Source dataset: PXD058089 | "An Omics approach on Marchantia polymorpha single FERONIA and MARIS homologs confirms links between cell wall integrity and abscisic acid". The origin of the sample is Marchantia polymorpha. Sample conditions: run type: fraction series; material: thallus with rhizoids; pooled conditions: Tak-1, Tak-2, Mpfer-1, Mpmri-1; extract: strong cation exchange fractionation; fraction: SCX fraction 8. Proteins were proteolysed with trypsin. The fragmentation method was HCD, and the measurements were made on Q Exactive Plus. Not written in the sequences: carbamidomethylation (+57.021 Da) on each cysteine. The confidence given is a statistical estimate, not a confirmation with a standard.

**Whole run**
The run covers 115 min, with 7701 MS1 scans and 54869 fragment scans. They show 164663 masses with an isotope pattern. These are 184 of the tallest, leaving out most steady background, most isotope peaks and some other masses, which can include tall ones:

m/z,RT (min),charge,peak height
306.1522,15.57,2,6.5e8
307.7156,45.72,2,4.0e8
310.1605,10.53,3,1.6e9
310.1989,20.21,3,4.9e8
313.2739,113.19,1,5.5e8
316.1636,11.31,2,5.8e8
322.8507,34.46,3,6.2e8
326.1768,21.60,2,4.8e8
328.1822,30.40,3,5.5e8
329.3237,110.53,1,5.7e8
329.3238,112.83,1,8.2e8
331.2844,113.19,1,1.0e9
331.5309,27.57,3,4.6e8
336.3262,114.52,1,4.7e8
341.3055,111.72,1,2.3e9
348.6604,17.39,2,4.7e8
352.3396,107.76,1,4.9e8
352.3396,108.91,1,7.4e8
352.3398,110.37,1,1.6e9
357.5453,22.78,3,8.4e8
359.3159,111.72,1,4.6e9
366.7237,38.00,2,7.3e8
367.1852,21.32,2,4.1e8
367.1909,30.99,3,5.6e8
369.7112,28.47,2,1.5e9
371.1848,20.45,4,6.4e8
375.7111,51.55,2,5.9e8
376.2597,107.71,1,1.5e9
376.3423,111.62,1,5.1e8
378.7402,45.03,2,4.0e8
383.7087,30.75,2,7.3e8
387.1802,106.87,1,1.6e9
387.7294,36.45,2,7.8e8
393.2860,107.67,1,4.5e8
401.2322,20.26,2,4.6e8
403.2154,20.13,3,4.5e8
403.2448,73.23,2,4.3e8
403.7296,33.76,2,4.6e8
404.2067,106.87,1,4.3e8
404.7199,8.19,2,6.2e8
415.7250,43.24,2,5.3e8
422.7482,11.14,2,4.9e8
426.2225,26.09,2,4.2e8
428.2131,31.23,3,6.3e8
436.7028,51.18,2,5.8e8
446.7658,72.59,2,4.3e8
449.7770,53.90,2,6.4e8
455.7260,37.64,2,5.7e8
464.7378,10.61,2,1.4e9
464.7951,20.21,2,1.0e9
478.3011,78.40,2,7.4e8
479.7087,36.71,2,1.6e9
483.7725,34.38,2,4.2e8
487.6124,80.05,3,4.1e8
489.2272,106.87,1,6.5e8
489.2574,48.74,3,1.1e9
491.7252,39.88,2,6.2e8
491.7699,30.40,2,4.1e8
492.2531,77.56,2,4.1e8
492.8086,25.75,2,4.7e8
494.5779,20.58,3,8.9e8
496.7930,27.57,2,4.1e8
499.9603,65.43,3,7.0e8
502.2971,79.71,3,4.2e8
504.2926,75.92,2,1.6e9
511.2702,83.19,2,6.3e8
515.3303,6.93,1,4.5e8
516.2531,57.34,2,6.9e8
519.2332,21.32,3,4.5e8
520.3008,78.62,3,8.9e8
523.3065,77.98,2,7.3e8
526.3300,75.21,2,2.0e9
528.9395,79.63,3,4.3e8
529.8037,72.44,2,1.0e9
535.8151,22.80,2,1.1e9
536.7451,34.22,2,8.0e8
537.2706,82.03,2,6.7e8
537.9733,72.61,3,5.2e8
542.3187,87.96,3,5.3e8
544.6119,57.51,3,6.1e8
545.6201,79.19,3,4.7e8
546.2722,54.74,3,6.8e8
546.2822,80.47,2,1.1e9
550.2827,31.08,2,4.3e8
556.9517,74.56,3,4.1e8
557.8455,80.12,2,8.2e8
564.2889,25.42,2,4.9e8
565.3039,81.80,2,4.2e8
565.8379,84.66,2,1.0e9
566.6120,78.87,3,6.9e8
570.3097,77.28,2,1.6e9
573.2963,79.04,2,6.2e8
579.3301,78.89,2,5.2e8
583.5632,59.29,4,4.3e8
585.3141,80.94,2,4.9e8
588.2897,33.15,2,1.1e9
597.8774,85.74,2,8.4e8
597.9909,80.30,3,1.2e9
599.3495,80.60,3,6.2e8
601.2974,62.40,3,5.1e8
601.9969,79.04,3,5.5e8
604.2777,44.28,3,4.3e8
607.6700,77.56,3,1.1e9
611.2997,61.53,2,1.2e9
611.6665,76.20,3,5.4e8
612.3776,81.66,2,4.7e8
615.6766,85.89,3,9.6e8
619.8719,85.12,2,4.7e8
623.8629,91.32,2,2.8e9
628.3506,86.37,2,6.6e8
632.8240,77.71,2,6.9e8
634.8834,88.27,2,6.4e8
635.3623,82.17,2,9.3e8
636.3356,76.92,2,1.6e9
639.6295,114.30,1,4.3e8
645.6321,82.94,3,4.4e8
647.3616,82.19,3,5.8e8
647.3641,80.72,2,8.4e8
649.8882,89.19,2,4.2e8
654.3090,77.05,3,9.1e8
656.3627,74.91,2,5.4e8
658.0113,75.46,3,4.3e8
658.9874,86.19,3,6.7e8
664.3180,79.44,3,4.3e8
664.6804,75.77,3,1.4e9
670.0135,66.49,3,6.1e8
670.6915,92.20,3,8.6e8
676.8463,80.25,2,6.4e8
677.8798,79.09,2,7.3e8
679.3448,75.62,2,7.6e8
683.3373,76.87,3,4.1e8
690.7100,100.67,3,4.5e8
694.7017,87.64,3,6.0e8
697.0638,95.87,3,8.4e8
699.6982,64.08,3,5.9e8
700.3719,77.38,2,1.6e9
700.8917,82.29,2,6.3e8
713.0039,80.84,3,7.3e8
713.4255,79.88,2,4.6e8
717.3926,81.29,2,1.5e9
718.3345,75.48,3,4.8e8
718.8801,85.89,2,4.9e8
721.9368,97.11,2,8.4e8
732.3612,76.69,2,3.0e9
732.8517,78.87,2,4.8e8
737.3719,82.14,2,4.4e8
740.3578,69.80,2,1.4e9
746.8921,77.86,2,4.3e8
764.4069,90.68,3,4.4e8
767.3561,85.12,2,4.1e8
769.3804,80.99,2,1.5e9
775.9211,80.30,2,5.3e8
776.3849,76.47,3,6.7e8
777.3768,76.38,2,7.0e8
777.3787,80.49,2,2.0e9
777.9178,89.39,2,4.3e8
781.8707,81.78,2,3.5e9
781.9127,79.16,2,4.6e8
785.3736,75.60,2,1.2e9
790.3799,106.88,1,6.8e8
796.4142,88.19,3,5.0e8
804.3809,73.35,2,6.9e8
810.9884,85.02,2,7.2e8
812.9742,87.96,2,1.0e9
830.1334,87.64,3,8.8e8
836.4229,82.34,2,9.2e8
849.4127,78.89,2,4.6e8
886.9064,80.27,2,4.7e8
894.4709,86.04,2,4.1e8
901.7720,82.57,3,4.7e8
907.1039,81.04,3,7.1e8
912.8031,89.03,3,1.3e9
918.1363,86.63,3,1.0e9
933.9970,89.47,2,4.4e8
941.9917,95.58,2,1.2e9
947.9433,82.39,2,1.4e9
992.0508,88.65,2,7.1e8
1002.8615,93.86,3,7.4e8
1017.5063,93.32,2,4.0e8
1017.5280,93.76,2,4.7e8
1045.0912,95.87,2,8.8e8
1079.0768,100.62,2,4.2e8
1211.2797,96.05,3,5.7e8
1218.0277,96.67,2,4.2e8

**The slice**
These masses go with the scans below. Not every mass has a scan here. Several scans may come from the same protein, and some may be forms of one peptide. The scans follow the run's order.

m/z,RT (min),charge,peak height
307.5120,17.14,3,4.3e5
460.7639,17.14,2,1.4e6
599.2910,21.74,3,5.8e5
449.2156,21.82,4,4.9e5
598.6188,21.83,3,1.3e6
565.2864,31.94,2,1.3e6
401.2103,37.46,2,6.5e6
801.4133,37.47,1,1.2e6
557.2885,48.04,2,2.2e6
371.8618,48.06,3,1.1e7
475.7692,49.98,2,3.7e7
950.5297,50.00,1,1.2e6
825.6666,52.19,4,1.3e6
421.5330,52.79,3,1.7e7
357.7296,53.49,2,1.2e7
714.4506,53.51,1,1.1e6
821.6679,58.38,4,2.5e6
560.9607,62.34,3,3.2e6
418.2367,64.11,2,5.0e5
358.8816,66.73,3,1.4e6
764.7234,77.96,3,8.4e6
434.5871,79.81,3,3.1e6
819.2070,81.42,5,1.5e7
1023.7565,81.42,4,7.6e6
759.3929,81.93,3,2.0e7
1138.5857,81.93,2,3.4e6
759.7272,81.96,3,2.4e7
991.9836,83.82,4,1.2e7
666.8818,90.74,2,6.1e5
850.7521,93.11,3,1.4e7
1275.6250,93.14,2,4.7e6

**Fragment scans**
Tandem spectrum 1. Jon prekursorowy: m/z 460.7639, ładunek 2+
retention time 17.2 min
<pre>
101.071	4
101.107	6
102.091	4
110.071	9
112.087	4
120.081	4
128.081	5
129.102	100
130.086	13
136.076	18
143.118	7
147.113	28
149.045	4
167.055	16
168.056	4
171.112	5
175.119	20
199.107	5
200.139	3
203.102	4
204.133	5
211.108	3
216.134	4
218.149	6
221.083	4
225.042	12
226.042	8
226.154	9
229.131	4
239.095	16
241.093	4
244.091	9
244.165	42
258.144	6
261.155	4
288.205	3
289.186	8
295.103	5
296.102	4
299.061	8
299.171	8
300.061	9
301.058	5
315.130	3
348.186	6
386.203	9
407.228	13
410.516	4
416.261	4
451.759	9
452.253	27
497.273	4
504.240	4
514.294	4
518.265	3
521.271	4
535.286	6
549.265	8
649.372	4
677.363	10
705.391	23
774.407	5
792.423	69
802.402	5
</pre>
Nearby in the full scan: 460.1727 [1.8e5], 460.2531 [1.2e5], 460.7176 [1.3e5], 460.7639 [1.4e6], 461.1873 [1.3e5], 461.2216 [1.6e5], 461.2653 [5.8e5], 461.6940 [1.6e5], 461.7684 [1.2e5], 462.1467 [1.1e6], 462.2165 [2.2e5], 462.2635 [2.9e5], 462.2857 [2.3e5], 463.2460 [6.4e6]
Peptide call: KSGIQYPK, 99%
From: Glutathione S-transferase 3, mitochondrial (AXG93_4295s1840, A0A176WAM9)
Ions assigned: Q immonium at 101.071; a1 at 101.107; y1-H2O at 129.102; y1-NH3 at 130.086; Y immonium at 136.076; int(GI-CO) at 143.118; y1 at 147.113; int(GI) at 171.112; b2-NH3 at 199.107; b2 at 216.134; y2-H2O at 226.154; y2 at 244.165; int(SGI) at 258.144; int(GIQ) at 299.171; int(SGIQ) at 386.203; y3 at 407.228; precursor-H2O++ at 451.759; precursor-NH3++ at 452.253; b5-NH3 at 497.273; b5 at 514.294; y4-NH3 at 518.265; y4 at 535.286; b6 at 677.363; y6 at 705.391; b7 at 774.407; y7 at 792.423

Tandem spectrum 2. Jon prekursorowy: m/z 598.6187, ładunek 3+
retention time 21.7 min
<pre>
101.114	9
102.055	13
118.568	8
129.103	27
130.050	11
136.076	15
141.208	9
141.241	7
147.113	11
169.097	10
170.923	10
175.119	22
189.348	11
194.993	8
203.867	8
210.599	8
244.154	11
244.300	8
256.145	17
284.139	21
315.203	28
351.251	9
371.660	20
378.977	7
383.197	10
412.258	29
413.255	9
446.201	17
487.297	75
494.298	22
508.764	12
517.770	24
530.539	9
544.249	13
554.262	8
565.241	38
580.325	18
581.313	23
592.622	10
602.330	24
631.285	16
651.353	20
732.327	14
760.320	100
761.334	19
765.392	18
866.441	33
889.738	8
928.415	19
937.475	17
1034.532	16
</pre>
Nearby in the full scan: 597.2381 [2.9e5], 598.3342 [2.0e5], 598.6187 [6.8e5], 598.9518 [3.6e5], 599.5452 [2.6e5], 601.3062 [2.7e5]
Peptide call: RGDTGGSEPATYDPSKR, 99%
From: RRM domain-containing protein (Mp_7g01560, A0AAF6BV31)
Ions assigned: E immonium at 102.055; Y immonium at 136.076; int(PA) at 169.097; y1 at 175.119; y4++ at 244.154; b8-H2O++ at 371.660; y6++ at 383.197; y4 at 487.297; y9-H2O++ at 508.764; y9++ at 517.770; b6 at 544.249; precursor-H2O+++ at 592.622; y5 at 602.330; b7 at 631.285; a8 at 732.327; b8 at 760.320; y6 at 765.392; y7 at 866.441; b10 at 928.415; y8 at 937.475; y9 at 1034.532

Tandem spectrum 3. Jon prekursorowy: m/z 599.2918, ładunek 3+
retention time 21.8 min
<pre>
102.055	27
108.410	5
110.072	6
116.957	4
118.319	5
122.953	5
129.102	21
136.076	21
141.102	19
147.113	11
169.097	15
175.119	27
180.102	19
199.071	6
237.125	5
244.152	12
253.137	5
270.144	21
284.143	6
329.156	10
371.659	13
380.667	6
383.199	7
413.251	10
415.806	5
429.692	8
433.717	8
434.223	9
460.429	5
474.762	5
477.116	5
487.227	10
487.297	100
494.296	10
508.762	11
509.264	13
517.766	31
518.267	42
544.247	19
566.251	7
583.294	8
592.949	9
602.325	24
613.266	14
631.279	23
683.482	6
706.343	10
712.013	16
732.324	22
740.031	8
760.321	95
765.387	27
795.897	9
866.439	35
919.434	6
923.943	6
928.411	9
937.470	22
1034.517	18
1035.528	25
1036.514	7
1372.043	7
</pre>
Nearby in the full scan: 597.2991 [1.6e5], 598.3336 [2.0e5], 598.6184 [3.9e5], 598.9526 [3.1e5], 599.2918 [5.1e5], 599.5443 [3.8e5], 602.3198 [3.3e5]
Peptide call: RGDTGGSEPATYDPSKR selected as M+2, 90%
From: RRM domain-containing protein (Mp_7g01560, A0AAF6BV31)
Ions assigned: E immonium at 102.055; Y immonium at 136.076; int(PA-CO) at 141.102; int(PA) at 169.097; y1 at 175.119; y4++ at 244.152; int(PAT) at 270.144; b3 at 329.156; b8-H2O++ at 371.659; b8++ at 380.667; y6++ at 383.199; y7++ at 433.717; b5 at 487.227; y4 at 487.297; y9-H2O++ at 508.762; y9-H2O++ 13C at 509.264; y9++ at 517.766; y9++ 13C at 518.267; b6 at 544.247; precursor-NH3+++ at 592.949; y5 at 602.325; b7-H2O at 613.266; b7 at 631.279; a8 at 732.324; b8 at 760.321; y6 at 765.387; y7 at 866.439; b10 at 928.411; y8 at 937.470; y9 at 1034.517; y9 13C at 1035.528

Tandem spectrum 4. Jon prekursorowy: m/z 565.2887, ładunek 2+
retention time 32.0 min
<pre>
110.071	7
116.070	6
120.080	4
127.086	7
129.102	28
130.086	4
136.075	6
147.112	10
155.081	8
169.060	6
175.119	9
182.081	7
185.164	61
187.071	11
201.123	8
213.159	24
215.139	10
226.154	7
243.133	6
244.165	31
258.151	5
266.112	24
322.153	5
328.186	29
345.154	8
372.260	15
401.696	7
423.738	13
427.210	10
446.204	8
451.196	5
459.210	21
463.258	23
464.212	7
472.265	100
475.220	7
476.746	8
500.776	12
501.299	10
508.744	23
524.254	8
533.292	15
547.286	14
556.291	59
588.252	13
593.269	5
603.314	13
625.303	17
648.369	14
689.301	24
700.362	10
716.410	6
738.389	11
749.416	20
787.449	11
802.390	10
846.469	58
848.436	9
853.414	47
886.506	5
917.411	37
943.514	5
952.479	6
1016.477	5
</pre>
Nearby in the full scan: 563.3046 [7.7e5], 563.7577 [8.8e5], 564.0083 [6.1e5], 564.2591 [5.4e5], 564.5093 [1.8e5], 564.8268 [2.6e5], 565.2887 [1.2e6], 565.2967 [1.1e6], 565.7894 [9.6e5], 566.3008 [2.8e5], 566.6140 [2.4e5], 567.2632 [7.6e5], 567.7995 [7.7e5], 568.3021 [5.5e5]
Peptide call: IVDITHEM(ox)R, 99%
From: Cyclase (Mp_6g02310, A0AAF6BMP5)
Ions assigned: H immonium at 110.071; y1 at 175.119; a2 at 185.164; b2 at 213.159; y2 at 322.153; b3 at 328.186; y5++ at 345.154; y6++ at 401.696; y7-CH4SO++ at 427.210; y3 at 451.196; y7++ at 459.210; y8-CH4SO++ at 476.746; y8++ at 508.744; y4-CH4SO at 524.254; y4 at 588.252; y5-CH4SO at 625.303; y5 at 689.301; y6-CH4SO at 738.389; y6 at 802.390; y7-CH4SO at 853.414; y7 at 917.411; y8-CH4SO at 952.479; y8 at 1016.477
Likely also present: EGPPTFEKPK [z=2] - y1 at 147.112; b2 at 187.071; y2 at 244.165; y3 at 372.260; y4 at 501.299; y5 at 648.369; y6 at 749.416; y7 at 846.469

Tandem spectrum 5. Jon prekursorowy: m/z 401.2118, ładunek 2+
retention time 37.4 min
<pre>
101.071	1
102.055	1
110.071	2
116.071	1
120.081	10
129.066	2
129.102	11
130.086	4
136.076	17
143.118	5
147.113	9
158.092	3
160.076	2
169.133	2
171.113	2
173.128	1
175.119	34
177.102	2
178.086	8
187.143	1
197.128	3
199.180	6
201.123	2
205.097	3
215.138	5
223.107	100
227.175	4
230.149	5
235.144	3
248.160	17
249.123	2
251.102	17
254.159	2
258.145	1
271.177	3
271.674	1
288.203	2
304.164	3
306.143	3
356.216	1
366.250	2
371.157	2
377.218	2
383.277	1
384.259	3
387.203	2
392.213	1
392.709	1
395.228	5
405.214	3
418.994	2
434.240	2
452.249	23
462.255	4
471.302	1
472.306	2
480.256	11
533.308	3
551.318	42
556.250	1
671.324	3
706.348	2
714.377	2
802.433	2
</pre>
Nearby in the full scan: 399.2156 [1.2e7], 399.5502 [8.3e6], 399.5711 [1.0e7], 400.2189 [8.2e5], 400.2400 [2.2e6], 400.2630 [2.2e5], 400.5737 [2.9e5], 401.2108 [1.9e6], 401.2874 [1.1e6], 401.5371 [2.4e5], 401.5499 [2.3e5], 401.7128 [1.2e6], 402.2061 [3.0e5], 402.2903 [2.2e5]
Peptide call: SYVGFTK, 99%
From: Cyclase (Mp_6g02310, A0AAF6BMP5)
Ions assigned: F immonium at 120.081; y1-H2O at 129.102; y1-NH3 at 130.086; Y immonium at 136.076; y1 at 147.113; int(GF-CO) at 177.102; int(GF) at 205.097; a2 at 223.107; y2-H2O at 230.149; y2 at 248.160; int(FT) at 249.123; b2 at 251.102; int(VGF) at 304.164; int(GFT) at 306.143; y3-H2O at 377.218; y3 at 395.228; int(VGFT) at 405.214; y4-H2O at 434.240; y4 at 452.249; y5-H2O at 533.308; y5 at 551.318; y6 at 714.377

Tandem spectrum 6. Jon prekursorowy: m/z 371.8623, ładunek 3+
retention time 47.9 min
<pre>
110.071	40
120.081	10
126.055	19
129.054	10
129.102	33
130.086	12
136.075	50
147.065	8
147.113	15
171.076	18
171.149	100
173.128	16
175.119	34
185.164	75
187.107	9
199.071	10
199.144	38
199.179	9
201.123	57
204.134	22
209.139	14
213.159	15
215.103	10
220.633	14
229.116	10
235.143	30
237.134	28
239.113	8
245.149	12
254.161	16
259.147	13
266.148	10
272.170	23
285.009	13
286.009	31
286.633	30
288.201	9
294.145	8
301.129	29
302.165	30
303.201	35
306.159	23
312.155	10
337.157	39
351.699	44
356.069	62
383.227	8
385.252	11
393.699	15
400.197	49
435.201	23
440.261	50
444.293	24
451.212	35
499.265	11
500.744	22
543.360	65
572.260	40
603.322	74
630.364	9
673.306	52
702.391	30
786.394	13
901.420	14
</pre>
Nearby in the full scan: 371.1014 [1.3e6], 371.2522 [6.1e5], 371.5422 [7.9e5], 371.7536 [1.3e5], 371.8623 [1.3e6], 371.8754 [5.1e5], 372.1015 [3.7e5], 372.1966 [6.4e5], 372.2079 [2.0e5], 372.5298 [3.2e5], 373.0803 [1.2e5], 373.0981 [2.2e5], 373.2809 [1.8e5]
Against scan 4, this peptide measures about 16.00 Da lighter. Shared peaks include that scan's b2 and y1. Shifted by that mass, divided by the ion's charge: scan 4's y2 to 306.159, y3 to 435.201, y4 to 572.260, y5 to 673.306, y5++ to 337.157.
Peptide call: IVDITHEMR, 99%
From: Cyclase (Mp_6g02310, A0AAF6BMP5)
Ions assigned: H immonium at 110.071; y1 at 175.119; a2 at 185.164; b2 at 213.159; y4++ at 286.633; y2 at 306.159; y5++ at 337.157; y6++ at 393.699; y3 at 435.201; y7++ at 451.212; y8++ at 500.744; y4 at 572.260; y5 at 673.306; y6 at 786.394; y7 at 901.420

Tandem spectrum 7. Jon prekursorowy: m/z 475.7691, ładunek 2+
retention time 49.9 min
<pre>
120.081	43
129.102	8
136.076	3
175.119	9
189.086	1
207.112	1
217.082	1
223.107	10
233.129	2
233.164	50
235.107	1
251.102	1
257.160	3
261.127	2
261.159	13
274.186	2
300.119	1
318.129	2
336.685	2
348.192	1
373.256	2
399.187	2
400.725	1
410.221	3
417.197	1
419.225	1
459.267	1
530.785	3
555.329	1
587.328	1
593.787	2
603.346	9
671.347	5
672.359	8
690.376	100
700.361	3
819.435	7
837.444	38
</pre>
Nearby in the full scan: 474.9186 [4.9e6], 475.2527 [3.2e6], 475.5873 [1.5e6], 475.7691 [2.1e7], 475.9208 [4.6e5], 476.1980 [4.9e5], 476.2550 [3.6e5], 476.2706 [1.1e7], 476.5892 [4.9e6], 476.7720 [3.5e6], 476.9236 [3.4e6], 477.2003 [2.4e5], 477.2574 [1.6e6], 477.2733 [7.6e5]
Peptide call: IFSETVVR, 99%
From: Thioredoxin reductase (AXG93_4273s1090, A0A176VHL8)
Ions assigned: F immonium at 120.081; y1 at 175.119; int(SE-CO) at 189.086; int(FS-CO) at 207.112; int(SE) at 217.082; a2 at 233.164; int(FS) at 235.107; y2-NH3 at 257.160; b2 at 261.159; y2 at 274.186; int(SET-H2O) at 300.119; int(SET) at 318.129; y6-H2O++ at 336.685; b3 at 348.192; y3 at 373.256; y7-H2O++ at 410.221; int(SETV) at 417.197; y7++ at 419.225; y5 at 603.346; y6 at 690.376; y7-H2O at 819.435; y7 at 837.444

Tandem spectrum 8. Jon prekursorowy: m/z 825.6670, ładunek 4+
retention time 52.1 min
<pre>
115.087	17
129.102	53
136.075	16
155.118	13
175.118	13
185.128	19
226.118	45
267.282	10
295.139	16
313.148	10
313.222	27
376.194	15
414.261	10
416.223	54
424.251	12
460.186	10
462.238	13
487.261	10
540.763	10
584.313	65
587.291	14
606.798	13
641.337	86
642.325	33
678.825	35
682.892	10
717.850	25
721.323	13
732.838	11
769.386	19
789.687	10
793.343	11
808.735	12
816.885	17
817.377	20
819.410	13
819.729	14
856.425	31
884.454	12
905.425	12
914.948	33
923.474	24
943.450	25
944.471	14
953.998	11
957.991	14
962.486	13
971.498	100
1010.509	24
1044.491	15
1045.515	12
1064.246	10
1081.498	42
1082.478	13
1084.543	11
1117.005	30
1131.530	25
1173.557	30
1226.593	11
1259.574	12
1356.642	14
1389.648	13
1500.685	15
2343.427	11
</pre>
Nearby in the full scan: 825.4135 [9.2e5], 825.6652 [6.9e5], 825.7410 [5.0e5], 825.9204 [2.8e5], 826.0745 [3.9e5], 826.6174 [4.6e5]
Peptide call: ALASVSGKDEKPM(ox)SQPSVLPQSTSSQGPAPSGR selected as M+2, 85%
From: DRBM domain-containing protein (AXG93_3103s1030, A0A176WJF4)
Ions assigned: y1 at 175.118; b2 at 185.128; int(QP) at 226.118; int(SQP-H2O) at 295.139; int(SQP) at 313.148; y8-H2O++ at 376.194; y4 at 416.223; b5-H2O at 424.251; int(PM(ox)SQ) at 460.186; y5 at 487.261; y6 at 584.313; y7 at 641.337; y14++ at 678.825; y8 at 769.386; y17-H2O++ at 819.410; y9 at 856.425; b18++ at 914.948; y10 at 943.450; b19-H2O++ at 962.486; b19++ at 971.498; y11 at 1044.491; y12 at 1131.530; y24-NH3++ at 1226.593; y13 at 1259.574; y14 at 1356.642

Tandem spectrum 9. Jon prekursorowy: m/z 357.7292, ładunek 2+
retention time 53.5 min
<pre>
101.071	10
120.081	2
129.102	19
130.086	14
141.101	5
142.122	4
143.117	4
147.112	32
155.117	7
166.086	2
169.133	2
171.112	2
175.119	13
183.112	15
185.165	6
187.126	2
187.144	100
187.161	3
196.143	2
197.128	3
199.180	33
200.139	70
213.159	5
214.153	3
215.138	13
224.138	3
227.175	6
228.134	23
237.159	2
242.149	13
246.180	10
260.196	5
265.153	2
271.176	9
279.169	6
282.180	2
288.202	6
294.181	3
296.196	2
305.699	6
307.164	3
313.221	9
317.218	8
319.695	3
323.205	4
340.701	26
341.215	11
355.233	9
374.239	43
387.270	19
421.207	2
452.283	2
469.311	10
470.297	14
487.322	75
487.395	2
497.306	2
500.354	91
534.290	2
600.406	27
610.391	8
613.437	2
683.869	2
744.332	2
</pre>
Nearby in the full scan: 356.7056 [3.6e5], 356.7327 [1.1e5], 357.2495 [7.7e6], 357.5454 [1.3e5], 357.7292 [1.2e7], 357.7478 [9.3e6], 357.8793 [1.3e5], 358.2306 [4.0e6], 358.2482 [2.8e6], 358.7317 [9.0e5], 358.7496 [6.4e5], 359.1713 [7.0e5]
Peptide call: NLLGGLK, 95%
From: Thioredoxin reductase (AXG93_4273s1090, A0A176VHL8)
Ions assigned: y1-H2O at 129.102; y1-NH3 at 130.086; y1 at 147.112; a2 at 200.139; b2 at 228.134; y2 at 260.196; a3 at 313.221; y3 at 317.218; b3-H2O at 323.205; b3 at 341.215; y4 at 374.239; y5-NH3 at 470.297; y5 at 487.322; y6 at 600.406

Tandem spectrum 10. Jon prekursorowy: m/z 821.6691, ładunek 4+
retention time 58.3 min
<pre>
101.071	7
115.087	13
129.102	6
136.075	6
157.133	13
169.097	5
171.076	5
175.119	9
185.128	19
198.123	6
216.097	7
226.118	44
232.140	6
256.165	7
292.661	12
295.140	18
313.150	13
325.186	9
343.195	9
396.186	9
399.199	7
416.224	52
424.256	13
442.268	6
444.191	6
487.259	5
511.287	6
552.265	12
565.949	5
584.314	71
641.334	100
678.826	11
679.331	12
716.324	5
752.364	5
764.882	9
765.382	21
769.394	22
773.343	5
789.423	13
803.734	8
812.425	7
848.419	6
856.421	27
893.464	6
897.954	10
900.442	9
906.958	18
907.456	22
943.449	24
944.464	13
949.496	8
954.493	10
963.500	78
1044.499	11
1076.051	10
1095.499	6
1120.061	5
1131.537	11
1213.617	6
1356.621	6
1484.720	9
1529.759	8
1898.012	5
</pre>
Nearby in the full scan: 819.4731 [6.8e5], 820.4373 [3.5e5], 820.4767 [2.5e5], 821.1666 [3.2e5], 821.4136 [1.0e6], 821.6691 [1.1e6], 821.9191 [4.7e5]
Peptide call: ALASVSGKDEKPMSQPSVLPQSTSSQGPAPSGR selected as M+2, 99%
From: DRBM domain-containing protein (AXG93_3103s1030, A0A176WJF4)
Ions assigned: Q immonium at 101.071; a2 at 157.133; int(PA) at 169.097; y1 at 175.119; b2 at 185.128; int(QP-CO) at 198.123; int(SQ) at 216.097; int(QP) at 226.118; y2 at 232.140; b3 at 256.165; y6++ at 292.661; int(SQP-H2O) at 295.140; int(SQP) at 313.150; b4-H2O at 325.186; b4 at 343.195; y4-NH3 at 399.199; y4 at 416.224; b5-H2O at 424.256; b5 at 442.268; int(PMSQ) at 444.191; y5 at 487.259; b6-H2O at 511.287; y6 at 584.314; y7 at 641.334; y14++ at 678.826; y14++ 13C at 679.331; y8-NH3 at 752.364; b15++ at 765.382; y8 at 769.394; b17-H2O++ at 848.419; y9 at 856.421; b18-H2O++ at 897.954; b18++ at 906.958; b18++ 13C at 907.456; y10 at 943.449; b19-H2O++ at 954.493; b19++ at 963.500; y11 at 1044.499; b21++ at 1076.051; y12 at 1131.537; b24++ at 1213.617; b15 at 1529.759

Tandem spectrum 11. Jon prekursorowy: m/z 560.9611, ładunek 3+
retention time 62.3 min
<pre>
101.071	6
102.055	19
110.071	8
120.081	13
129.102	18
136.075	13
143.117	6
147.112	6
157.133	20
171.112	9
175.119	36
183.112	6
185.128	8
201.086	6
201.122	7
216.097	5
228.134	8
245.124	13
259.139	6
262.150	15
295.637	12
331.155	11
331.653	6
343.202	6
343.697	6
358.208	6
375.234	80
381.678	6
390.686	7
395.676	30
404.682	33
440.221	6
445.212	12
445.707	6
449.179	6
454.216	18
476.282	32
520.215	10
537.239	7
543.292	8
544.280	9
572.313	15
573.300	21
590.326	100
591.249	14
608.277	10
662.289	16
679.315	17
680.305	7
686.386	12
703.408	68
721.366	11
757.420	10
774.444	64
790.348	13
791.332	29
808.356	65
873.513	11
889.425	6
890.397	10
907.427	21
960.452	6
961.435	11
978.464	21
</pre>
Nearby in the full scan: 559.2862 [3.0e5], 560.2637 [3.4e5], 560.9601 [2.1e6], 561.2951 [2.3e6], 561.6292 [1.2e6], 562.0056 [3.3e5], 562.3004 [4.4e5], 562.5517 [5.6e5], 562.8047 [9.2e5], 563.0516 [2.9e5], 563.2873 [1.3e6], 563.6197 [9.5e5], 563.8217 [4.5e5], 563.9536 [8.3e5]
Peptide call: QAEHAAAEVALNTLSR, 99%
From: DRBM domain-containing protein (AXG93_3103s1030, A0A176WJF4)
Ions assigned: a1 at 101.071; E immonium at 102.055; H immonium at 110.071; int(VA-CO) at 143.117; int(AL-CO) at 157.133; int(VA) at 171.112; y1 at 175.119; int(LS-H2O) at 183.112; int(AL) at 185.128; int(AE) at 201.086; int(LS) at 201.122; int(NT) at 216.097; int(LN) at 228.134; y2-NH3 at 245.124; y2 at 262.150; b6-H2O++ at 295.637; b7-H2O++ at 331.155; y6-H2O++ at 343.202; y6-NH3++ at 343.697; y3-NH3 at 358.208; y3 at 375.234; b8-H2O++ at 395.676; b8++ at 404.682; b9-H2O++ at 445.212; b9-NH3++ at 445.707; b4-NH3 at 449.179; b9++ at 454.216; y4 at 476.282; b5-NH3 at 520.215; b5 at 537.239; y5-H2O at 572.313; y5-NH3 at 573.300; y5 at 590.326; b6-NH3 at 591.249; b6 at 608.277; b7-NH3 at 662.289; b7 at 679.315; y6-NH3 at 686.386; y6 at 703.408; y7-NH3 at 757.420; y7 at 774.444; b8-H2O at 790.348; b8-NH3 at 791.332; b8 at 808.356; y8 at 873.513; b9-NH3 at 890.397; b9 at 907.427; b10-H2O at 960.452; b10-NH3 at 961.435; b10 at 978.464

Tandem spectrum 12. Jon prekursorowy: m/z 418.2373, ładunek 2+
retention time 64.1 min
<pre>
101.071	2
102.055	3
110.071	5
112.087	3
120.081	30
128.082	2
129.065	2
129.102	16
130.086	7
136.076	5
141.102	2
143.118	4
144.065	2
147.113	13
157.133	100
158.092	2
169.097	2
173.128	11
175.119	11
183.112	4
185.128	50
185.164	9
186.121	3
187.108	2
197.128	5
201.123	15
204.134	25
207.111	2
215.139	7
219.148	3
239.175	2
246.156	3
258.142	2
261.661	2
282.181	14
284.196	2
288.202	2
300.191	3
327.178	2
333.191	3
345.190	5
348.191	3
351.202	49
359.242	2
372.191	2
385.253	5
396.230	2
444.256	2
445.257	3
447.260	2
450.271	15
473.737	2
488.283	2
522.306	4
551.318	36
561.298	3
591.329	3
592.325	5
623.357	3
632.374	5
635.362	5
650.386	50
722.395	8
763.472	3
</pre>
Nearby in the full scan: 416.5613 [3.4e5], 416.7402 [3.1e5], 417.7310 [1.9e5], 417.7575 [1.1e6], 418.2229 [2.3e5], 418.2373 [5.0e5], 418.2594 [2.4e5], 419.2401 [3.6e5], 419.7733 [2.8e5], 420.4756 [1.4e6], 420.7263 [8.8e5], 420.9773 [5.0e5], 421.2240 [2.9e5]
Peptide call: LSFEIAR, 85%
From: Uncharacterized protein (AXG93_1976s1410, A0A176VDI3)
Ions assigned: E immonium at 102.055; R-NH3 immonium at 112.087; F immonium at 120.081; y1-NH3 at 158.092; a2 at 173.128; y1 at 175.119; b2-H2O at 183.112; b2 at 201.123; y2 at 246.156; b3 at 348.191; y3 at 359.242; y4 at 488.283
Likely also present: ALVTVFGK [z=2] - y1 at 147.113; b2 at 185.128; y2 at 204.134; b3 at 284.196; y3 at 351.202; y4 at 450.271; y5 at 551.318; y6 at 650.386; y7 at 763.472

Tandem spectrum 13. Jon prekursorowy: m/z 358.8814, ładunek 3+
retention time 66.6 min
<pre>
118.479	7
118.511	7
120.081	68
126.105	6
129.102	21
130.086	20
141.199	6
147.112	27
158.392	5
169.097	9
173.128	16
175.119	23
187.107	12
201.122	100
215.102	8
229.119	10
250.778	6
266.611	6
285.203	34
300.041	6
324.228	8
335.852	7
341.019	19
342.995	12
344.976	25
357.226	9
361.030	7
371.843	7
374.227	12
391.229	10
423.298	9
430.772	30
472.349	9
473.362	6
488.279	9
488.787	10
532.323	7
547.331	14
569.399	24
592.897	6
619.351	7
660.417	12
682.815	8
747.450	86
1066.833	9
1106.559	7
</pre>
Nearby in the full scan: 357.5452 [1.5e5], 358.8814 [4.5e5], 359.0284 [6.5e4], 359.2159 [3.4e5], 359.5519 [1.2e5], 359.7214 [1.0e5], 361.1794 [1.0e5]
Peptide call: VDLSIRPFK, 99%
From: Thioredoxin reductase (AXG93_4273s1090, A0A176VHL8)
Ions assigned: F immonium at 120.081; y1-H2O at 129.102; y1-NH3 at 130.086; y1 at 147.112; int(LS-CO) at 173.128; a2 at 187.107; int(LS) at 201.122; b2 at 215.102; int(DL) at 229.119; int(SIR) at 357.226; y6++ at 374.227; y3 at 391.229; y7++ at 430.772; y8++ at 488.279; y4 at 547.331; y5 at 660.417; y6 at 747.450

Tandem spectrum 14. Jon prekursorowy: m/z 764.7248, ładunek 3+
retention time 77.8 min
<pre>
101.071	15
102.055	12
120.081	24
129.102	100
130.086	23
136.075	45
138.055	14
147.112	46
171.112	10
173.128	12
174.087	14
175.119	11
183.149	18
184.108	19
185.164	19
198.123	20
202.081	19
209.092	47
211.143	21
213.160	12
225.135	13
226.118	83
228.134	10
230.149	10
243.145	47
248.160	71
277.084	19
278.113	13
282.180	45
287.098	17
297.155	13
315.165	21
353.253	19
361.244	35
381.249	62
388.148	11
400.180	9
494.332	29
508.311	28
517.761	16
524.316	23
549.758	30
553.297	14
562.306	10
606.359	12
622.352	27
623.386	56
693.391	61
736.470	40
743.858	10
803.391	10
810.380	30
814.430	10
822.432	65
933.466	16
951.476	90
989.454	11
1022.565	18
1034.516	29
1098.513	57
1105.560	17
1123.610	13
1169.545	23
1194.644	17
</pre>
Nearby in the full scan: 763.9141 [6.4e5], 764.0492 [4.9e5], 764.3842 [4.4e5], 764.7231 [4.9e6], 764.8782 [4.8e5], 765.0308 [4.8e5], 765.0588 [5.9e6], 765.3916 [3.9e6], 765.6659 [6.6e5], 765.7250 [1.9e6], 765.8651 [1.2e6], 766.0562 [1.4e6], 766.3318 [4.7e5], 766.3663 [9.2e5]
Peptide call: NKPLAVIGGGDTAM(ox)EEANFLTK, 99%
From: Thioredoxin reductase (AXG93_4273s1090, A0A176VHL8)
Ions assigned: E immonium at 102.055; F immonium at 120.081; y1-H2O at 129.102; y1-NH3 at 130.086; y1 at 147.112; int(AV) at 171.112; int(PL-CO) at 183.149; int(VI-CO) at 185.164; int(PL) at 211.143; int(VI) at 213.160; b2-H2O at 225.135; b2-NH3 at 226.118; int(IGG) at 228.134; y2-H2O at 230.149; b2 at 243.145; y2 at 248.160; int(M(ox)E) at 277.084; int(PLA) at 282.180; int(GGGD) at 287.098; y3 at 361.244; int(PLAV) at 381.249; int(PLAVI) at 494.332; y4 at 508.311; y9-CH4SO++ at 517.761; b5 at 524.316; y9++ at 549.758; b12-H2O++ at 553.297; b12++ at 562.306; b6-NH3 at 606.359; y5 at 622.352; b6 at 623.386; y6 at 693.391; b7 at 736.470; y7 at 822.432; y8-H2O at 933.466; y8 at 951.476; b11 at 1022.565; y9-CH4SO at 1034.516; y9 at 1098.513; b12 at 1123.610; y10 at 1169.545; b13 at 1194.644

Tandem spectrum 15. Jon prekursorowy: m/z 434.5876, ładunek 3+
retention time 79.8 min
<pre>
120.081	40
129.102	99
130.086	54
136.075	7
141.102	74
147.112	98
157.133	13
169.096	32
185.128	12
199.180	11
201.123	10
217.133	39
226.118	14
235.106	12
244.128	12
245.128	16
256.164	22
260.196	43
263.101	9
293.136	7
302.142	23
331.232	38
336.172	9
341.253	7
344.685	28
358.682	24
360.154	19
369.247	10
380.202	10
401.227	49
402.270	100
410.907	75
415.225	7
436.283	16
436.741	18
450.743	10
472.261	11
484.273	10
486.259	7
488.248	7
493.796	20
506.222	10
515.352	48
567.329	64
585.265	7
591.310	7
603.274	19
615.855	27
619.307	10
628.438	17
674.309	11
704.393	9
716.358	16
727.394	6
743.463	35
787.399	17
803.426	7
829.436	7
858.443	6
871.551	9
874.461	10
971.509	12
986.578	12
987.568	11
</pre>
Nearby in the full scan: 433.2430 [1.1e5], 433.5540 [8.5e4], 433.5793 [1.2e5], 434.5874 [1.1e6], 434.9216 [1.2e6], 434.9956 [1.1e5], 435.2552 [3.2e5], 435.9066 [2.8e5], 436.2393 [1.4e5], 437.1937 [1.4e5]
Peptide call: APFDKDLLAAIK, 99%
From: Thioredoxin reductase (AXG93_4273s1090, A0A176VHL8)
Ions assigned: F immonium at 120.081; y1-H2O at 129.102; y1-NH3 at 130.086; a2 at 141.102; y1 at 147.112; int(LA-CO) at 157.133; b2 at 169.096; int(LA) at 185.128; int(PF-CO) at 217.133; int(FD-CO) at 235.106; int(DK) at 244.128; int(PF) at 245.128; int(LAA) at 256.164; y2 at 260.196; int(FD) at 263.101; y3 at 331.232; int(PFD) at 360.154; int(LLAA) at 369.247; y4 at 402.270; y11+++ at 410.907; y8++ at 436.283; b8++ at 450.743; b9++ at 486.259; int(PFDK) at 488.248; y9++ at 493.796; int(FDKD) at 506.222; y5 at 515.352; y10++ at 567.329; int(PFDKD) at 603.274; y11++ at 615.855; y6 at 628.438; b6 at 674.309; int(PFDKDL) at 716.358; y7 at 743.463; b7 at 787.399; y8 at 871.551; b9 at 971.509; y9 at 986.578

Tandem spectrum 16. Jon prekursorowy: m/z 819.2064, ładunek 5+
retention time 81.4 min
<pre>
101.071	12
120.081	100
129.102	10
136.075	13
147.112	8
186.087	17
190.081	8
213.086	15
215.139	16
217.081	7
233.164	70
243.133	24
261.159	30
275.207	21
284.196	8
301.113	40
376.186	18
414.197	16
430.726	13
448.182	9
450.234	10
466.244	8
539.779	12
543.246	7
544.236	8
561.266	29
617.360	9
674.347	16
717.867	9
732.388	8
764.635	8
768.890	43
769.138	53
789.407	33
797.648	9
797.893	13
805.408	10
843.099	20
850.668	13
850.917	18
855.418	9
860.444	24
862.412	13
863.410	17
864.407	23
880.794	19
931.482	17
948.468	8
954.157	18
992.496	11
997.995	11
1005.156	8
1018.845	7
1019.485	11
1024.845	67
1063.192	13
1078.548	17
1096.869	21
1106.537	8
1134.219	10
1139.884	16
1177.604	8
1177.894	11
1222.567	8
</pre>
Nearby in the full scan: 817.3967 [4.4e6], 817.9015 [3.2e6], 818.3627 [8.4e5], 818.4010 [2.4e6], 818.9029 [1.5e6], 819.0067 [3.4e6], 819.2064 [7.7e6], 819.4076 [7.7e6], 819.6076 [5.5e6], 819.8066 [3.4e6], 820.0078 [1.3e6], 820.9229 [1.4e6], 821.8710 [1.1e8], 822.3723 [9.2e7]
Peptide call: FLDGQIETDPDGYIITRPGTTHTNVDGVFAAGDVQDKK selected as M+1, 95%
From: Thioredoxin reductase (AXG93_4273s1090, A0A176VHL8)
Ions assigned: Q immonium at 101.071; F immonium at 120.081; y1-H2O at 129.102; Y immonium at 136.075; y1 at 147.112; int(GQ) at 186.087; int(DP) at 213.086; int(IT) at 215.139; int(TD) at 217.081; a2 at 233.164; int(IE) at 243.133; b2 at 261.159; y2 at 275.207; int(DGQ) at 301.113; b3 at 376.186; int(LDGQ) at 414.197; y8++ at 430.726; y9++ at 466.244; y10++ at 539.779; b5-NH3 at 544.236; b5 at 561.266; y5 at 617.360; b6 at 674.347; y6 at 732.388; y7 at 789.407; y23+++ at 805.408; y24+++ at 843.099; y8 at 860.444; y25+++ at 880.794; y9 at 931.482; y27+++ at 954.157; y28+++ at 992.496; b28+++ at 1005.156; y29+++ at 1024.845; y30+++ at 1063.192; y10 at 1078.548; y31+++ at 1096.869; y32+++ at 1139.884

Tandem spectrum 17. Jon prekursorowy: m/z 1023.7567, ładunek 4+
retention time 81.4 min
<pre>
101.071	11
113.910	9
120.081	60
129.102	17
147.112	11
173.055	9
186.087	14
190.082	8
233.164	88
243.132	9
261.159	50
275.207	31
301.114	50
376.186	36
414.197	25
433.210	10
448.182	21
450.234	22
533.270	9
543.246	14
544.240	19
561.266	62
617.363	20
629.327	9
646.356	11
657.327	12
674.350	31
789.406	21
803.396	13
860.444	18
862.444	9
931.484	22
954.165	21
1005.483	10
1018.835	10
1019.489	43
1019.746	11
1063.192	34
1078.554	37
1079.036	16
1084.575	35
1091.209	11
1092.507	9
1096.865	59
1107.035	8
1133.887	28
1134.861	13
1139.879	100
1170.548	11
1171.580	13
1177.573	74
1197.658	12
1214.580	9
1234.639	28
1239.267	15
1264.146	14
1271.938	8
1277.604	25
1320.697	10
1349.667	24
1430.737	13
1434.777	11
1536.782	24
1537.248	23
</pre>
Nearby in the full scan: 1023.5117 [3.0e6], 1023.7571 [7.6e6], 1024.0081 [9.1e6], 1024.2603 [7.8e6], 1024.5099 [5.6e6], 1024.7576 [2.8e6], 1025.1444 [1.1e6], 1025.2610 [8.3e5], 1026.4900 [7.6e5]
Peptide call: FLDGQIETDPDGYIITRPGTTHTNVDGVFAAGDVQDKK selected as M+1, 99%
From: Thioredoxin reductase (AXG93_4273s1090, A0A176VHL8)
Ions assigned: Q immonium at 101.071; F immonium at 120.081; y1-H2O at 129.102; y1 at 147.112; int(DG) at 173.055; int(GQ) at 186.087; a2 at 233.164; int(IE) at 243.132; b2 at 261.159; y2 at 275.207; int(DGQ) at 301.114; b3 at 376.186; int(LDGQ) at 414.197; b4 at 433.210; a5 at 533.270; b5-H2O at 543.246; b5-NH3 at 544.240; b5 at 561.266; y5 at 617.363; a6 at 646.356; b6-NH3 at 657.327; b6 at 674.350; y7 at 789.406; b7 at 803.396; y8 at 860.444; y9 at 931.484; y27+++ at 954.165; y30+++ at 1063.192; y10 at 1078.554; y21++ at 1079.036; y31+++ at 1096.865; y32+++ at 1139.879; y33+++ at 1177.573; b22++ at 1214.580; y12 at 1234.639; y35+++ at 1239.267; y24++ at 1264.146; y36+++ at 1277.604; y25++ at 1320.697; y13 at 1349.667; y27++ at 1430.737; y29++ at 1536.782

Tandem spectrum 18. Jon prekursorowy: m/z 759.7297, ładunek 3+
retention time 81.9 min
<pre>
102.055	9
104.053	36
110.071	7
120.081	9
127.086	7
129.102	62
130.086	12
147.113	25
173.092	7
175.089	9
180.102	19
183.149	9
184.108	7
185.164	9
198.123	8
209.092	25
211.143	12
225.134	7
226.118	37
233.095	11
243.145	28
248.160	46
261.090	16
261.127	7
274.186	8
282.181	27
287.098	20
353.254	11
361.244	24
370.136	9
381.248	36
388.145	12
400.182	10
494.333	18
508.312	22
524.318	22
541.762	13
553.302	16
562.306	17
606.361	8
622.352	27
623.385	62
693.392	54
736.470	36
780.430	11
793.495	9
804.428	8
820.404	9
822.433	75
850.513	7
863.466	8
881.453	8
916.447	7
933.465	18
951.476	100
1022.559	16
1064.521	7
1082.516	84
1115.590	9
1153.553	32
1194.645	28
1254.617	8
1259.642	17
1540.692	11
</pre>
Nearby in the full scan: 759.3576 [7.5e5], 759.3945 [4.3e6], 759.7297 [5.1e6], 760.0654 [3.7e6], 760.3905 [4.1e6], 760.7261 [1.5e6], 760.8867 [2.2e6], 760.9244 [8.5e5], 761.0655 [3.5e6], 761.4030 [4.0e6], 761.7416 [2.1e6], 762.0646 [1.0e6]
Peptide call: NKPLAVIGGGDTAMEEANFLTK selected as M+1, 90%
From: Thioredoxin reductase (AXG93_4273s1090, A0A176VHL8)
Ions assigned: E immonium at 102.055; M immonium at 104.053; F immonium at 120.081; y1-H2O at 129.102; y1-NH3 at 130.086; y1 at 147.113; int(TA) at 173.092; int(PL-CO) at 183.149; int(PL) at 211.143; b2-H2O at 225.134; b2-NH3 at 226.118; int(ME-CO) at 233.095; b2 at 243.145; y2 at 248.160; int(ME) at 261.090; int(PLA) at 282.181; int(GGGD) at 287.098; y3 at 361.244; int(PLAV) at 381.248; int(PLAVI) at 494.333; y4 at 508.312; b5 at 524.318; y9++ at 541.762; b12-H2O++ at 553.302; b12++ at 562.306; b6-NH3 at 606.361; y5 at 622.352; b6 at 623.385; y6 at 693.392; b7 at 736.470; b8 at 793.495; y7-H2O at 804.428; y7 at 822.433; b9 at 850.513; y8-H2O at 933.465; y8 at 951.476; b11 at 1022.559; y9 at 1082.516; y10 at 1153.553; b13 at 1194.645; y15 at 1540.692

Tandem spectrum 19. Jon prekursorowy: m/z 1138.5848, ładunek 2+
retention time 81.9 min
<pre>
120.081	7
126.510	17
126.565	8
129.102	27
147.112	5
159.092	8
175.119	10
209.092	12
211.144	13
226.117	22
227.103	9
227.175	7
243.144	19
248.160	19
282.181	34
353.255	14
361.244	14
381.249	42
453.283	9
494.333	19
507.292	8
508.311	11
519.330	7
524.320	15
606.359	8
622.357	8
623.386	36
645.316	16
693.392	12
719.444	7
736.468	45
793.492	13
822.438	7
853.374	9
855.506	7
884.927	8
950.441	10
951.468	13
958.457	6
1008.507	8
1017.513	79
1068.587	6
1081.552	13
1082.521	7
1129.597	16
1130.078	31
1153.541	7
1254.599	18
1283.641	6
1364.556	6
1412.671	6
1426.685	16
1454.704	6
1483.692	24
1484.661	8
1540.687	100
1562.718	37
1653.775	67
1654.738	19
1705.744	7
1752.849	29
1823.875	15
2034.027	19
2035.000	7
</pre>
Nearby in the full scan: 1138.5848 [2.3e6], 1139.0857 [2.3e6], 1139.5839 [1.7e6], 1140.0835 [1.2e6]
Relative to scan 14, this peptide measures about 16.00 Da lighter. Shared peaks include that scan's y1, y2, y3, y4, y5, y6, y7 and y8. Moved by the same mass: that scan's y9 to 1082.521, y10 to 1153.541.
Peptide call: NKPLAVIGGGDTAMEEANFLTK, 99%
From: Thioredoxin reductase (AXG93_4273s1090, A0A176VHL8)
Ions assigned: F immonium at 120.081; y1-H2O at 129.102; y1 at 147.112; int(PL) at 211.144; b2-NH3 at 226.117; b2 at 243.144; y2 at 248.160; int(PLA) at 282.181; y3 at 361.244; int(PLAV) at 381.249; b4 at 453.283; int(PLAVI) at 494.333; b5-NH3 at 507.292; y4 at 508.311; b5 at 524.320; b6-NH3 at 606.359; y5 at 622.357; b6 at 623.386; y6 at 693.392; b7-NH3 at 719.444; b7 at 736.468; b8 at 793.492; y7 at 822.438; b18++ at 884.927; y8 at 951.468; b19++ at 958.457; y20-H2O++ at 1008.507; y20++ at 1017.513; y21++ at 1081.552; y9 at 1082.521; precursor-NH3++ at 1130.078; y10 at 1153.541; y11 at 1254.599; y15 at 1540.687; y16 at 1653.775; y17 at 1752.849; y18 at 1823.875; y20 at 2034.027

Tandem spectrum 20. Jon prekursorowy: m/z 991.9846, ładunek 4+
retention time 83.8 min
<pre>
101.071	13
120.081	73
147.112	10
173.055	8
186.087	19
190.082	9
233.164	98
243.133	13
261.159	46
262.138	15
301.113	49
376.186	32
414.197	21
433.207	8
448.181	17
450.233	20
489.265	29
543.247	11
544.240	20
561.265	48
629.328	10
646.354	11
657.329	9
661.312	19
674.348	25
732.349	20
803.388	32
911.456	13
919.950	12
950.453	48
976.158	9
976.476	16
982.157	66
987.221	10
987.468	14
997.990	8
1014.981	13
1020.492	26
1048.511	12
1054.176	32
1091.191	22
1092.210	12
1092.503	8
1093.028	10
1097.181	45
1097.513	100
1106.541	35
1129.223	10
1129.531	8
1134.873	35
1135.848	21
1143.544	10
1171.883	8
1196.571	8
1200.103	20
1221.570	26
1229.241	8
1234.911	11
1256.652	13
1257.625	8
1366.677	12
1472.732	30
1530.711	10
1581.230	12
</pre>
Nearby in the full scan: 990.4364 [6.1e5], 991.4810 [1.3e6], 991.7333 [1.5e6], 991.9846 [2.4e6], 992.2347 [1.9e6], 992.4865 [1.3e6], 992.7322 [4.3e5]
Peptide call: FLDGQIETDPDGYIITRPGTTHTNVDGVFAAGDVQDK selected as M+2, 99%
From: Thioredoxin reductase (AXG93_4273s1090, A0A176VHL8)
Ions assigned: Q immonium at 101.071; F immonium at 120.081; y1 at 147.112; int(DG) at 173.055; int(GQ) at 186.087; a2 at 233.164; int(IE) at 243.133; b2 at 261.159; y2 at 262.138; int(DGQ) at 301.113; b3 at 376.186; int(LDGQ) at 414.197; b4 at 433.207; y4 at 489.265; b5-NH3 at 544.240; b5 at 561.265; a6 at 646.354; b6-NH3 at 657.329; y6 at 661.312; b6 at 674.348; y7 at 732.349; b7 at 803.388; y26+++ at 911.456; y9 at 950.453; y28+++ at 982.157; precursor-NH3++++ at 987.221; precursor-NH3++++ 13C at 987.468; y20++ at 1014.981; y29+++ at 1020.492; b29+++ at 1054.176; y21++ at 1093.028; y31+++ at 1097.181; y31+++ 13C at 1097.513; y11 at 1106.541; y32+++ at 1134.873; y22++ at 1143.544; y34+++ at 1196.571; y23++ at 1200.103; y12 at 1221.570; y35+++ at 1234.911; y24++ at 1256.652; y26++ at 1366.677; y28++ at 1472.732

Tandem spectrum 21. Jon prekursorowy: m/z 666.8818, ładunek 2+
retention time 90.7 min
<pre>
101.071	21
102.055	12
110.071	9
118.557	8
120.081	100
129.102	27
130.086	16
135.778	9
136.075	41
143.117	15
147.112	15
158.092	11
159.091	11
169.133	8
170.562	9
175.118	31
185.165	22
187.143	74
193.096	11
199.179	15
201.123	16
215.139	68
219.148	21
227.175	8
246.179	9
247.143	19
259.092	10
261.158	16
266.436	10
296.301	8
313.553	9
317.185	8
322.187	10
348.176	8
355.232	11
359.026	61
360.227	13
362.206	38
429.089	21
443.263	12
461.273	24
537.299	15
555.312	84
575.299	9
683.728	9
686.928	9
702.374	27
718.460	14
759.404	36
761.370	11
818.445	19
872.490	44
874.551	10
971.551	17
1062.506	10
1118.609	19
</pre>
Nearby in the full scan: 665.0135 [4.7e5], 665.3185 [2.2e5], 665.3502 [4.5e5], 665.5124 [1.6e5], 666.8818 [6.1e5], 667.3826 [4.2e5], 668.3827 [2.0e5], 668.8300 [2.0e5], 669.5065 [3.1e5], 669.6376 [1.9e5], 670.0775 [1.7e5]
Peptide call: TIFVLGFPPDVK, 99%
From: RRM domain-containing protein (Mp_7g01560, A0AAF6BV31)
Ions assigned: F immonium at 120.081; y1-H2O at 129.102; y1-NH3 at 130.086; y1 at 147.112; a2 at 187.143; b2 at 215.139; int(FV-CO) at 219.148; y2 at 246.179; int(FV) at 247.143; int(IF) at 261.158; int(IFV) at 360.227; b3 at 362.206; b4-H2O at 443.263; b4 at 461.273; y5-H2O at 537.299; y5 at 555.312; y6 at 702.374; y7 at 759.404; y8 at 872.490; y9 at 971.551; y10 at 1118.609

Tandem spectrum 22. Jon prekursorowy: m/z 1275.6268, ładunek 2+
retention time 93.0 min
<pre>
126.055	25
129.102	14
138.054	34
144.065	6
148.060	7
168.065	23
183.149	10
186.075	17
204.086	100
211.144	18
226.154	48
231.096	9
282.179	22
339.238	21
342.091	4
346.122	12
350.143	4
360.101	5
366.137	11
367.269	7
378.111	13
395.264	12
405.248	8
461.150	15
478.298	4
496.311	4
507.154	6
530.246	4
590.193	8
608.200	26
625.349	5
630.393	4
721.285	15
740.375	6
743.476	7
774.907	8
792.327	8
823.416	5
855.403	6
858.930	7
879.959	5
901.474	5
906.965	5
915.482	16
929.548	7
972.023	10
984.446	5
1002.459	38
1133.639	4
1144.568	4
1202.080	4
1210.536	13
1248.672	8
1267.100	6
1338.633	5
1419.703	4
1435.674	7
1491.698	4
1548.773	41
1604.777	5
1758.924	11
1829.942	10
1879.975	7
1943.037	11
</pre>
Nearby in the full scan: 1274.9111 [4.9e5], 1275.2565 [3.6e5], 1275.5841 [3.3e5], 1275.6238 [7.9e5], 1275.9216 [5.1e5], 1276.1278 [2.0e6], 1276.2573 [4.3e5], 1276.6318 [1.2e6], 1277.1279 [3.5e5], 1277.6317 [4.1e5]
Peptide call: LPKPPPIWGFDNGEPLAITEDDE, 99%
From: 50S ribosomal protein 6, chloroplastic (Mp_4g21280, A0AAF6BC92)
Ions assigned: y1 at 148.060; a2 at 183.149; b2 at 211.144; int(PK) at 226.154; int(TE) at 231.096; int(PLA) at 282.179; b3 at 339.238; int(TED) at 346.122; y3-H2O at 360.101; y3 at 378.111; int(PLAI) at 395.264; int(PPPI) at 405.248; int(TEDD) at 461.150; int(PLAIT) at 496.311; y4 at 507.154; y5-H2O at 590.193; y5 at 608.200; int(PLAITE) at 625.349; b6 at 630.393; y6 at 721.285; b7 at 743.476; y7 at 792.327; b15++ at 823.416; b16++ at 879.959; b17-NH3++ at 906.965; b17++ at 915.482; b8 at 929.548; b18++ at 972.023; y9-H2O at 984.446; y9 at 1002.459; b10 at 1133.639; b21++ at 1144.568; b22++ at 1202.080; b11 at 1248.672; precursor-NH3++ at 1267.100; b14 at 1548.773; b16 at 1758.924; b17 at 1829.942; b18 at 1943.037

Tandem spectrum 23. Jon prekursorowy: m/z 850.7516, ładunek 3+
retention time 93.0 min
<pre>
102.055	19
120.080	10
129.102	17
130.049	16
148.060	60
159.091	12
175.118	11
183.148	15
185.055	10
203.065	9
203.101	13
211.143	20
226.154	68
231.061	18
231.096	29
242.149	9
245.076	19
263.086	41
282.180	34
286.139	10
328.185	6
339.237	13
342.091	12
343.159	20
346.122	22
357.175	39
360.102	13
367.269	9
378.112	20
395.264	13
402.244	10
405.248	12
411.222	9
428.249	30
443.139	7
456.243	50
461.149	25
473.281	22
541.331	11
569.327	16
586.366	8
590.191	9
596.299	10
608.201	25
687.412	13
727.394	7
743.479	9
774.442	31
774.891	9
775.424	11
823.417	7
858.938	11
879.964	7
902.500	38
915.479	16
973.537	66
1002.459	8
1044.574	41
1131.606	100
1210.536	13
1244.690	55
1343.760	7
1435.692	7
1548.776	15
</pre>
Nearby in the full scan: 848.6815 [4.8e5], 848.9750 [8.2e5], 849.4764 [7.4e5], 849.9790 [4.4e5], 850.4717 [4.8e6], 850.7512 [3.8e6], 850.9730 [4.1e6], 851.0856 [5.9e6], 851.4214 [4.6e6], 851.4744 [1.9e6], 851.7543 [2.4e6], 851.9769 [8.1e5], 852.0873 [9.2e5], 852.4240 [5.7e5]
Same neutral mass as scan 22, in a different charge state and at about the same time. Shared peaks include scan 22's b14, b15++, b16++, b17++, y1, y3, y5 and y9.
Peptide call: LPKPPPIWGFDNGEPLAITEDDE, 99%
From: 50S ribosomal protein 6, chloroplastic (Mp_4g21280, A0AAF6BC92)
Ions assigned: E immonium at 102.055; F immonium at 120.080; y1-H2O at 130.049; y1 at 148.060; W immonium at 159.091; a2 at 183.148; b2 at 211.143; y2-H2O at 245.076; y2 at 263.086; int(PLA) at 282.180; b3 at 339.237; int(TED) at 346.122; y3-H2O at 360.102; y3 at 378.112; int(PLAI) at 395.264; int(PPPI) at 405.248; int(EPLA) at 411.222; int(TEDD) at 461.149; y5-H2O at 590.191; y5 at 608.201; b7 at 743.479; b14++ at 774.891; b15++ at 823.417; b16++ at 879.964; b17++ at 915.479; y9 at 1002.459; b14 at 1548.776

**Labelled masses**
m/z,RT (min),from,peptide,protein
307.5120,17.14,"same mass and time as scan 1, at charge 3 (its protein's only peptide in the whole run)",KSGIQYPK,"Glutathione S-transferase 3, mitochondrial (A0A176WAM9) (rests on one peptide)"
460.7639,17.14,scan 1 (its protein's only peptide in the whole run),KSGIQYPK,"Glutathione S-transferase 3, mitochondrial (A0A176WAM9) (rests on one peptide)"
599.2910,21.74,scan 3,RGDTGGSEPATYDPSKR selected as M+2,RRM domain-containing protein (A0AAF6BV31)
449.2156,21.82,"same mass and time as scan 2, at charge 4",RGDTGGSEPATYDPSKR,RRM domain-containing protein (A0AAF6BV31)
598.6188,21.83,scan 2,RGDTGGSEPATYDPSKR,RRM domain-containing protein (A0AAF6BV31)
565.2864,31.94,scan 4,IVDITHEM(ox)R,Cyclase (A0AAF6BMP5)
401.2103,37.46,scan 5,SYVGFTK,Cyclase (A0AAF6BMP5)
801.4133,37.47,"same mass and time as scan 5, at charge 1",SYVGFTK,Cyclase (A0AAF6BMP5)
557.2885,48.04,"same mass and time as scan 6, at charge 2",IVDITHEMR,Cyclase (A0AAF6BMP5)
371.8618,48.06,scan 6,IVDITHEMR,Cyclase (A0AAF6BMP5)
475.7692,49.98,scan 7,IFSETVVR,Thioredoxin reductase (A0A176VHL8)
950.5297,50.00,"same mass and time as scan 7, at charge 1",IFSETVVR,Thioredoxin reductase (A0A176VHL8)
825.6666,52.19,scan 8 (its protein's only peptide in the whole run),ALASVSGKDEKPM(ox)SQPSVLPQSTSSQGPAPSGR selected as M+2,DRBM domain-containing protein (A0A176WJF4) (rests on one peptide)
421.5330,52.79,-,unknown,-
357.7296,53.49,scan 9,NLLGGLK,Thioredoxin reductase (A0A176VHL8)
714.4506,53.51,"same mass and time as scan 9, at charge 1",NLLGGLK,Thioredoxin reductase (A0A176VHL8)
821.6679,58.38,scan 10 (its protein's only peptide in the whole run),ALASVSGKDEKPMSQPSVLPQSTSSQGPAPSGR selected as M+2,DRBM domain-containing protein (A0A176WJF4) (rests on one peptide)
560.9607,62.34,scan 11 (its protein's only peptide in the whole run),QAEHAAAEVALNTLSR,DRBM domain-containing protein (A0A176WJF4) (rests on one peptide)
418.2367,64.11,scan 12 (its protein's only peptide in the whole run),LSFEIAR,Uncharacterized protein (A0A176VDI3) (rests on one peptide)
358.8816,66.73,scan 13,VDLSIRPFK,Thioredoxin reductase (A0A176VHL8)
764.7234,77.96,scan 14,NKPLAVIGGGDTAM(ox)EEANFLTK,Thioredoxin reductase (A0A176VHL8)
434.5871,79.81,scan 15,APFDKDLLAAIK,Thioredoxin reductase (A0A176VHL8)
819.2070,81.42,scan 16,FLDGQIETDPDGYIITRPGTTHTNVDGVFAAGDVQDKK selected as M+1,Thioredoxin reductase (A0A176VHL8)
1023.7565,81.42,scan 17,FLDGQIETDPDGYIITRPGTTHTNVDGVFAAGDVQDKK selected as M+1,Thioredoxin reductase (A0A176VHL8)
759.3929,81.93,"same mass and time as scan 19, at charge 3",NKPLAVIGGGDTAMEEANFLTK,Thioredoxin reductase (A0A176VHL8)
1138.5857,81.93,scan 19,NKPLAVIGGGDTAMEEANFLTK,Thioredoxin reductase (A0A176VHL8)
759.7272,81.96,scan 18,NKPLAVIGGGDTAMEEANFLTK selected as M+1,Thioredoxin reductase (A0A176VHL8)
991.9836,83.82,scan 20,FLDGQIETDPDGYIITRPGTTHTNVDGVFAAGDVQDK selected as M+2,Thioredoxin reductase (A0A176VHL8)
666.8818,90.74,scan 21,TIFVLGFPPDVK,RRM domain-containing protein (A0AAF6BV31)
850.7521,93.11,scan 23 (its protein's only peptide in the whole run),LPKPPPIWGFDNGEPLAITEDDE,"50S ribosomal protein 6, chloroplastic (A0AAF6BC92) (rests on one peptide)"
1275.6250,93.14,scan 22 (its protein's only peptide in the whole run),LPKPPPIWGFDNGEPLAITEDDE,"50S ribosomal protein 6, chloroplastic (A0AAF6BC92) (rests on one peptide)"

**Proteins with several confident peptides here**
- Scans 2, 3 and 21: 2 peptides of RRM domain-containing protein (Mp_7g01560, A0AAF6BV31). These scans cover residues 27-38 and 109-125 of its 339 residues.
- Scans 4, 5 and 6: 2 peptides of Cyclase (Mp_6g02310, A0AAF6BMP5). These scans cover residues 49-57 and 179-185 of its 264 residues.
- Scans 7, 9, 13, 14, 15, 16, 17, 18, 19 and 20: 7 peptides of Thioredoxin reductase (AXG93_4273s1090, A0A176VHL8). These scans cover residues 86-97, 432-448, 504-525, 572-578 and 607-644 of its 679 residues.
- Scans 8, 10 and 11: 2 peptides of DRBM domain-containing protein (AXG93_3103s1030, A0A176WJF4). These scans cover residues 70-85 and 198-230 of its 490 residues.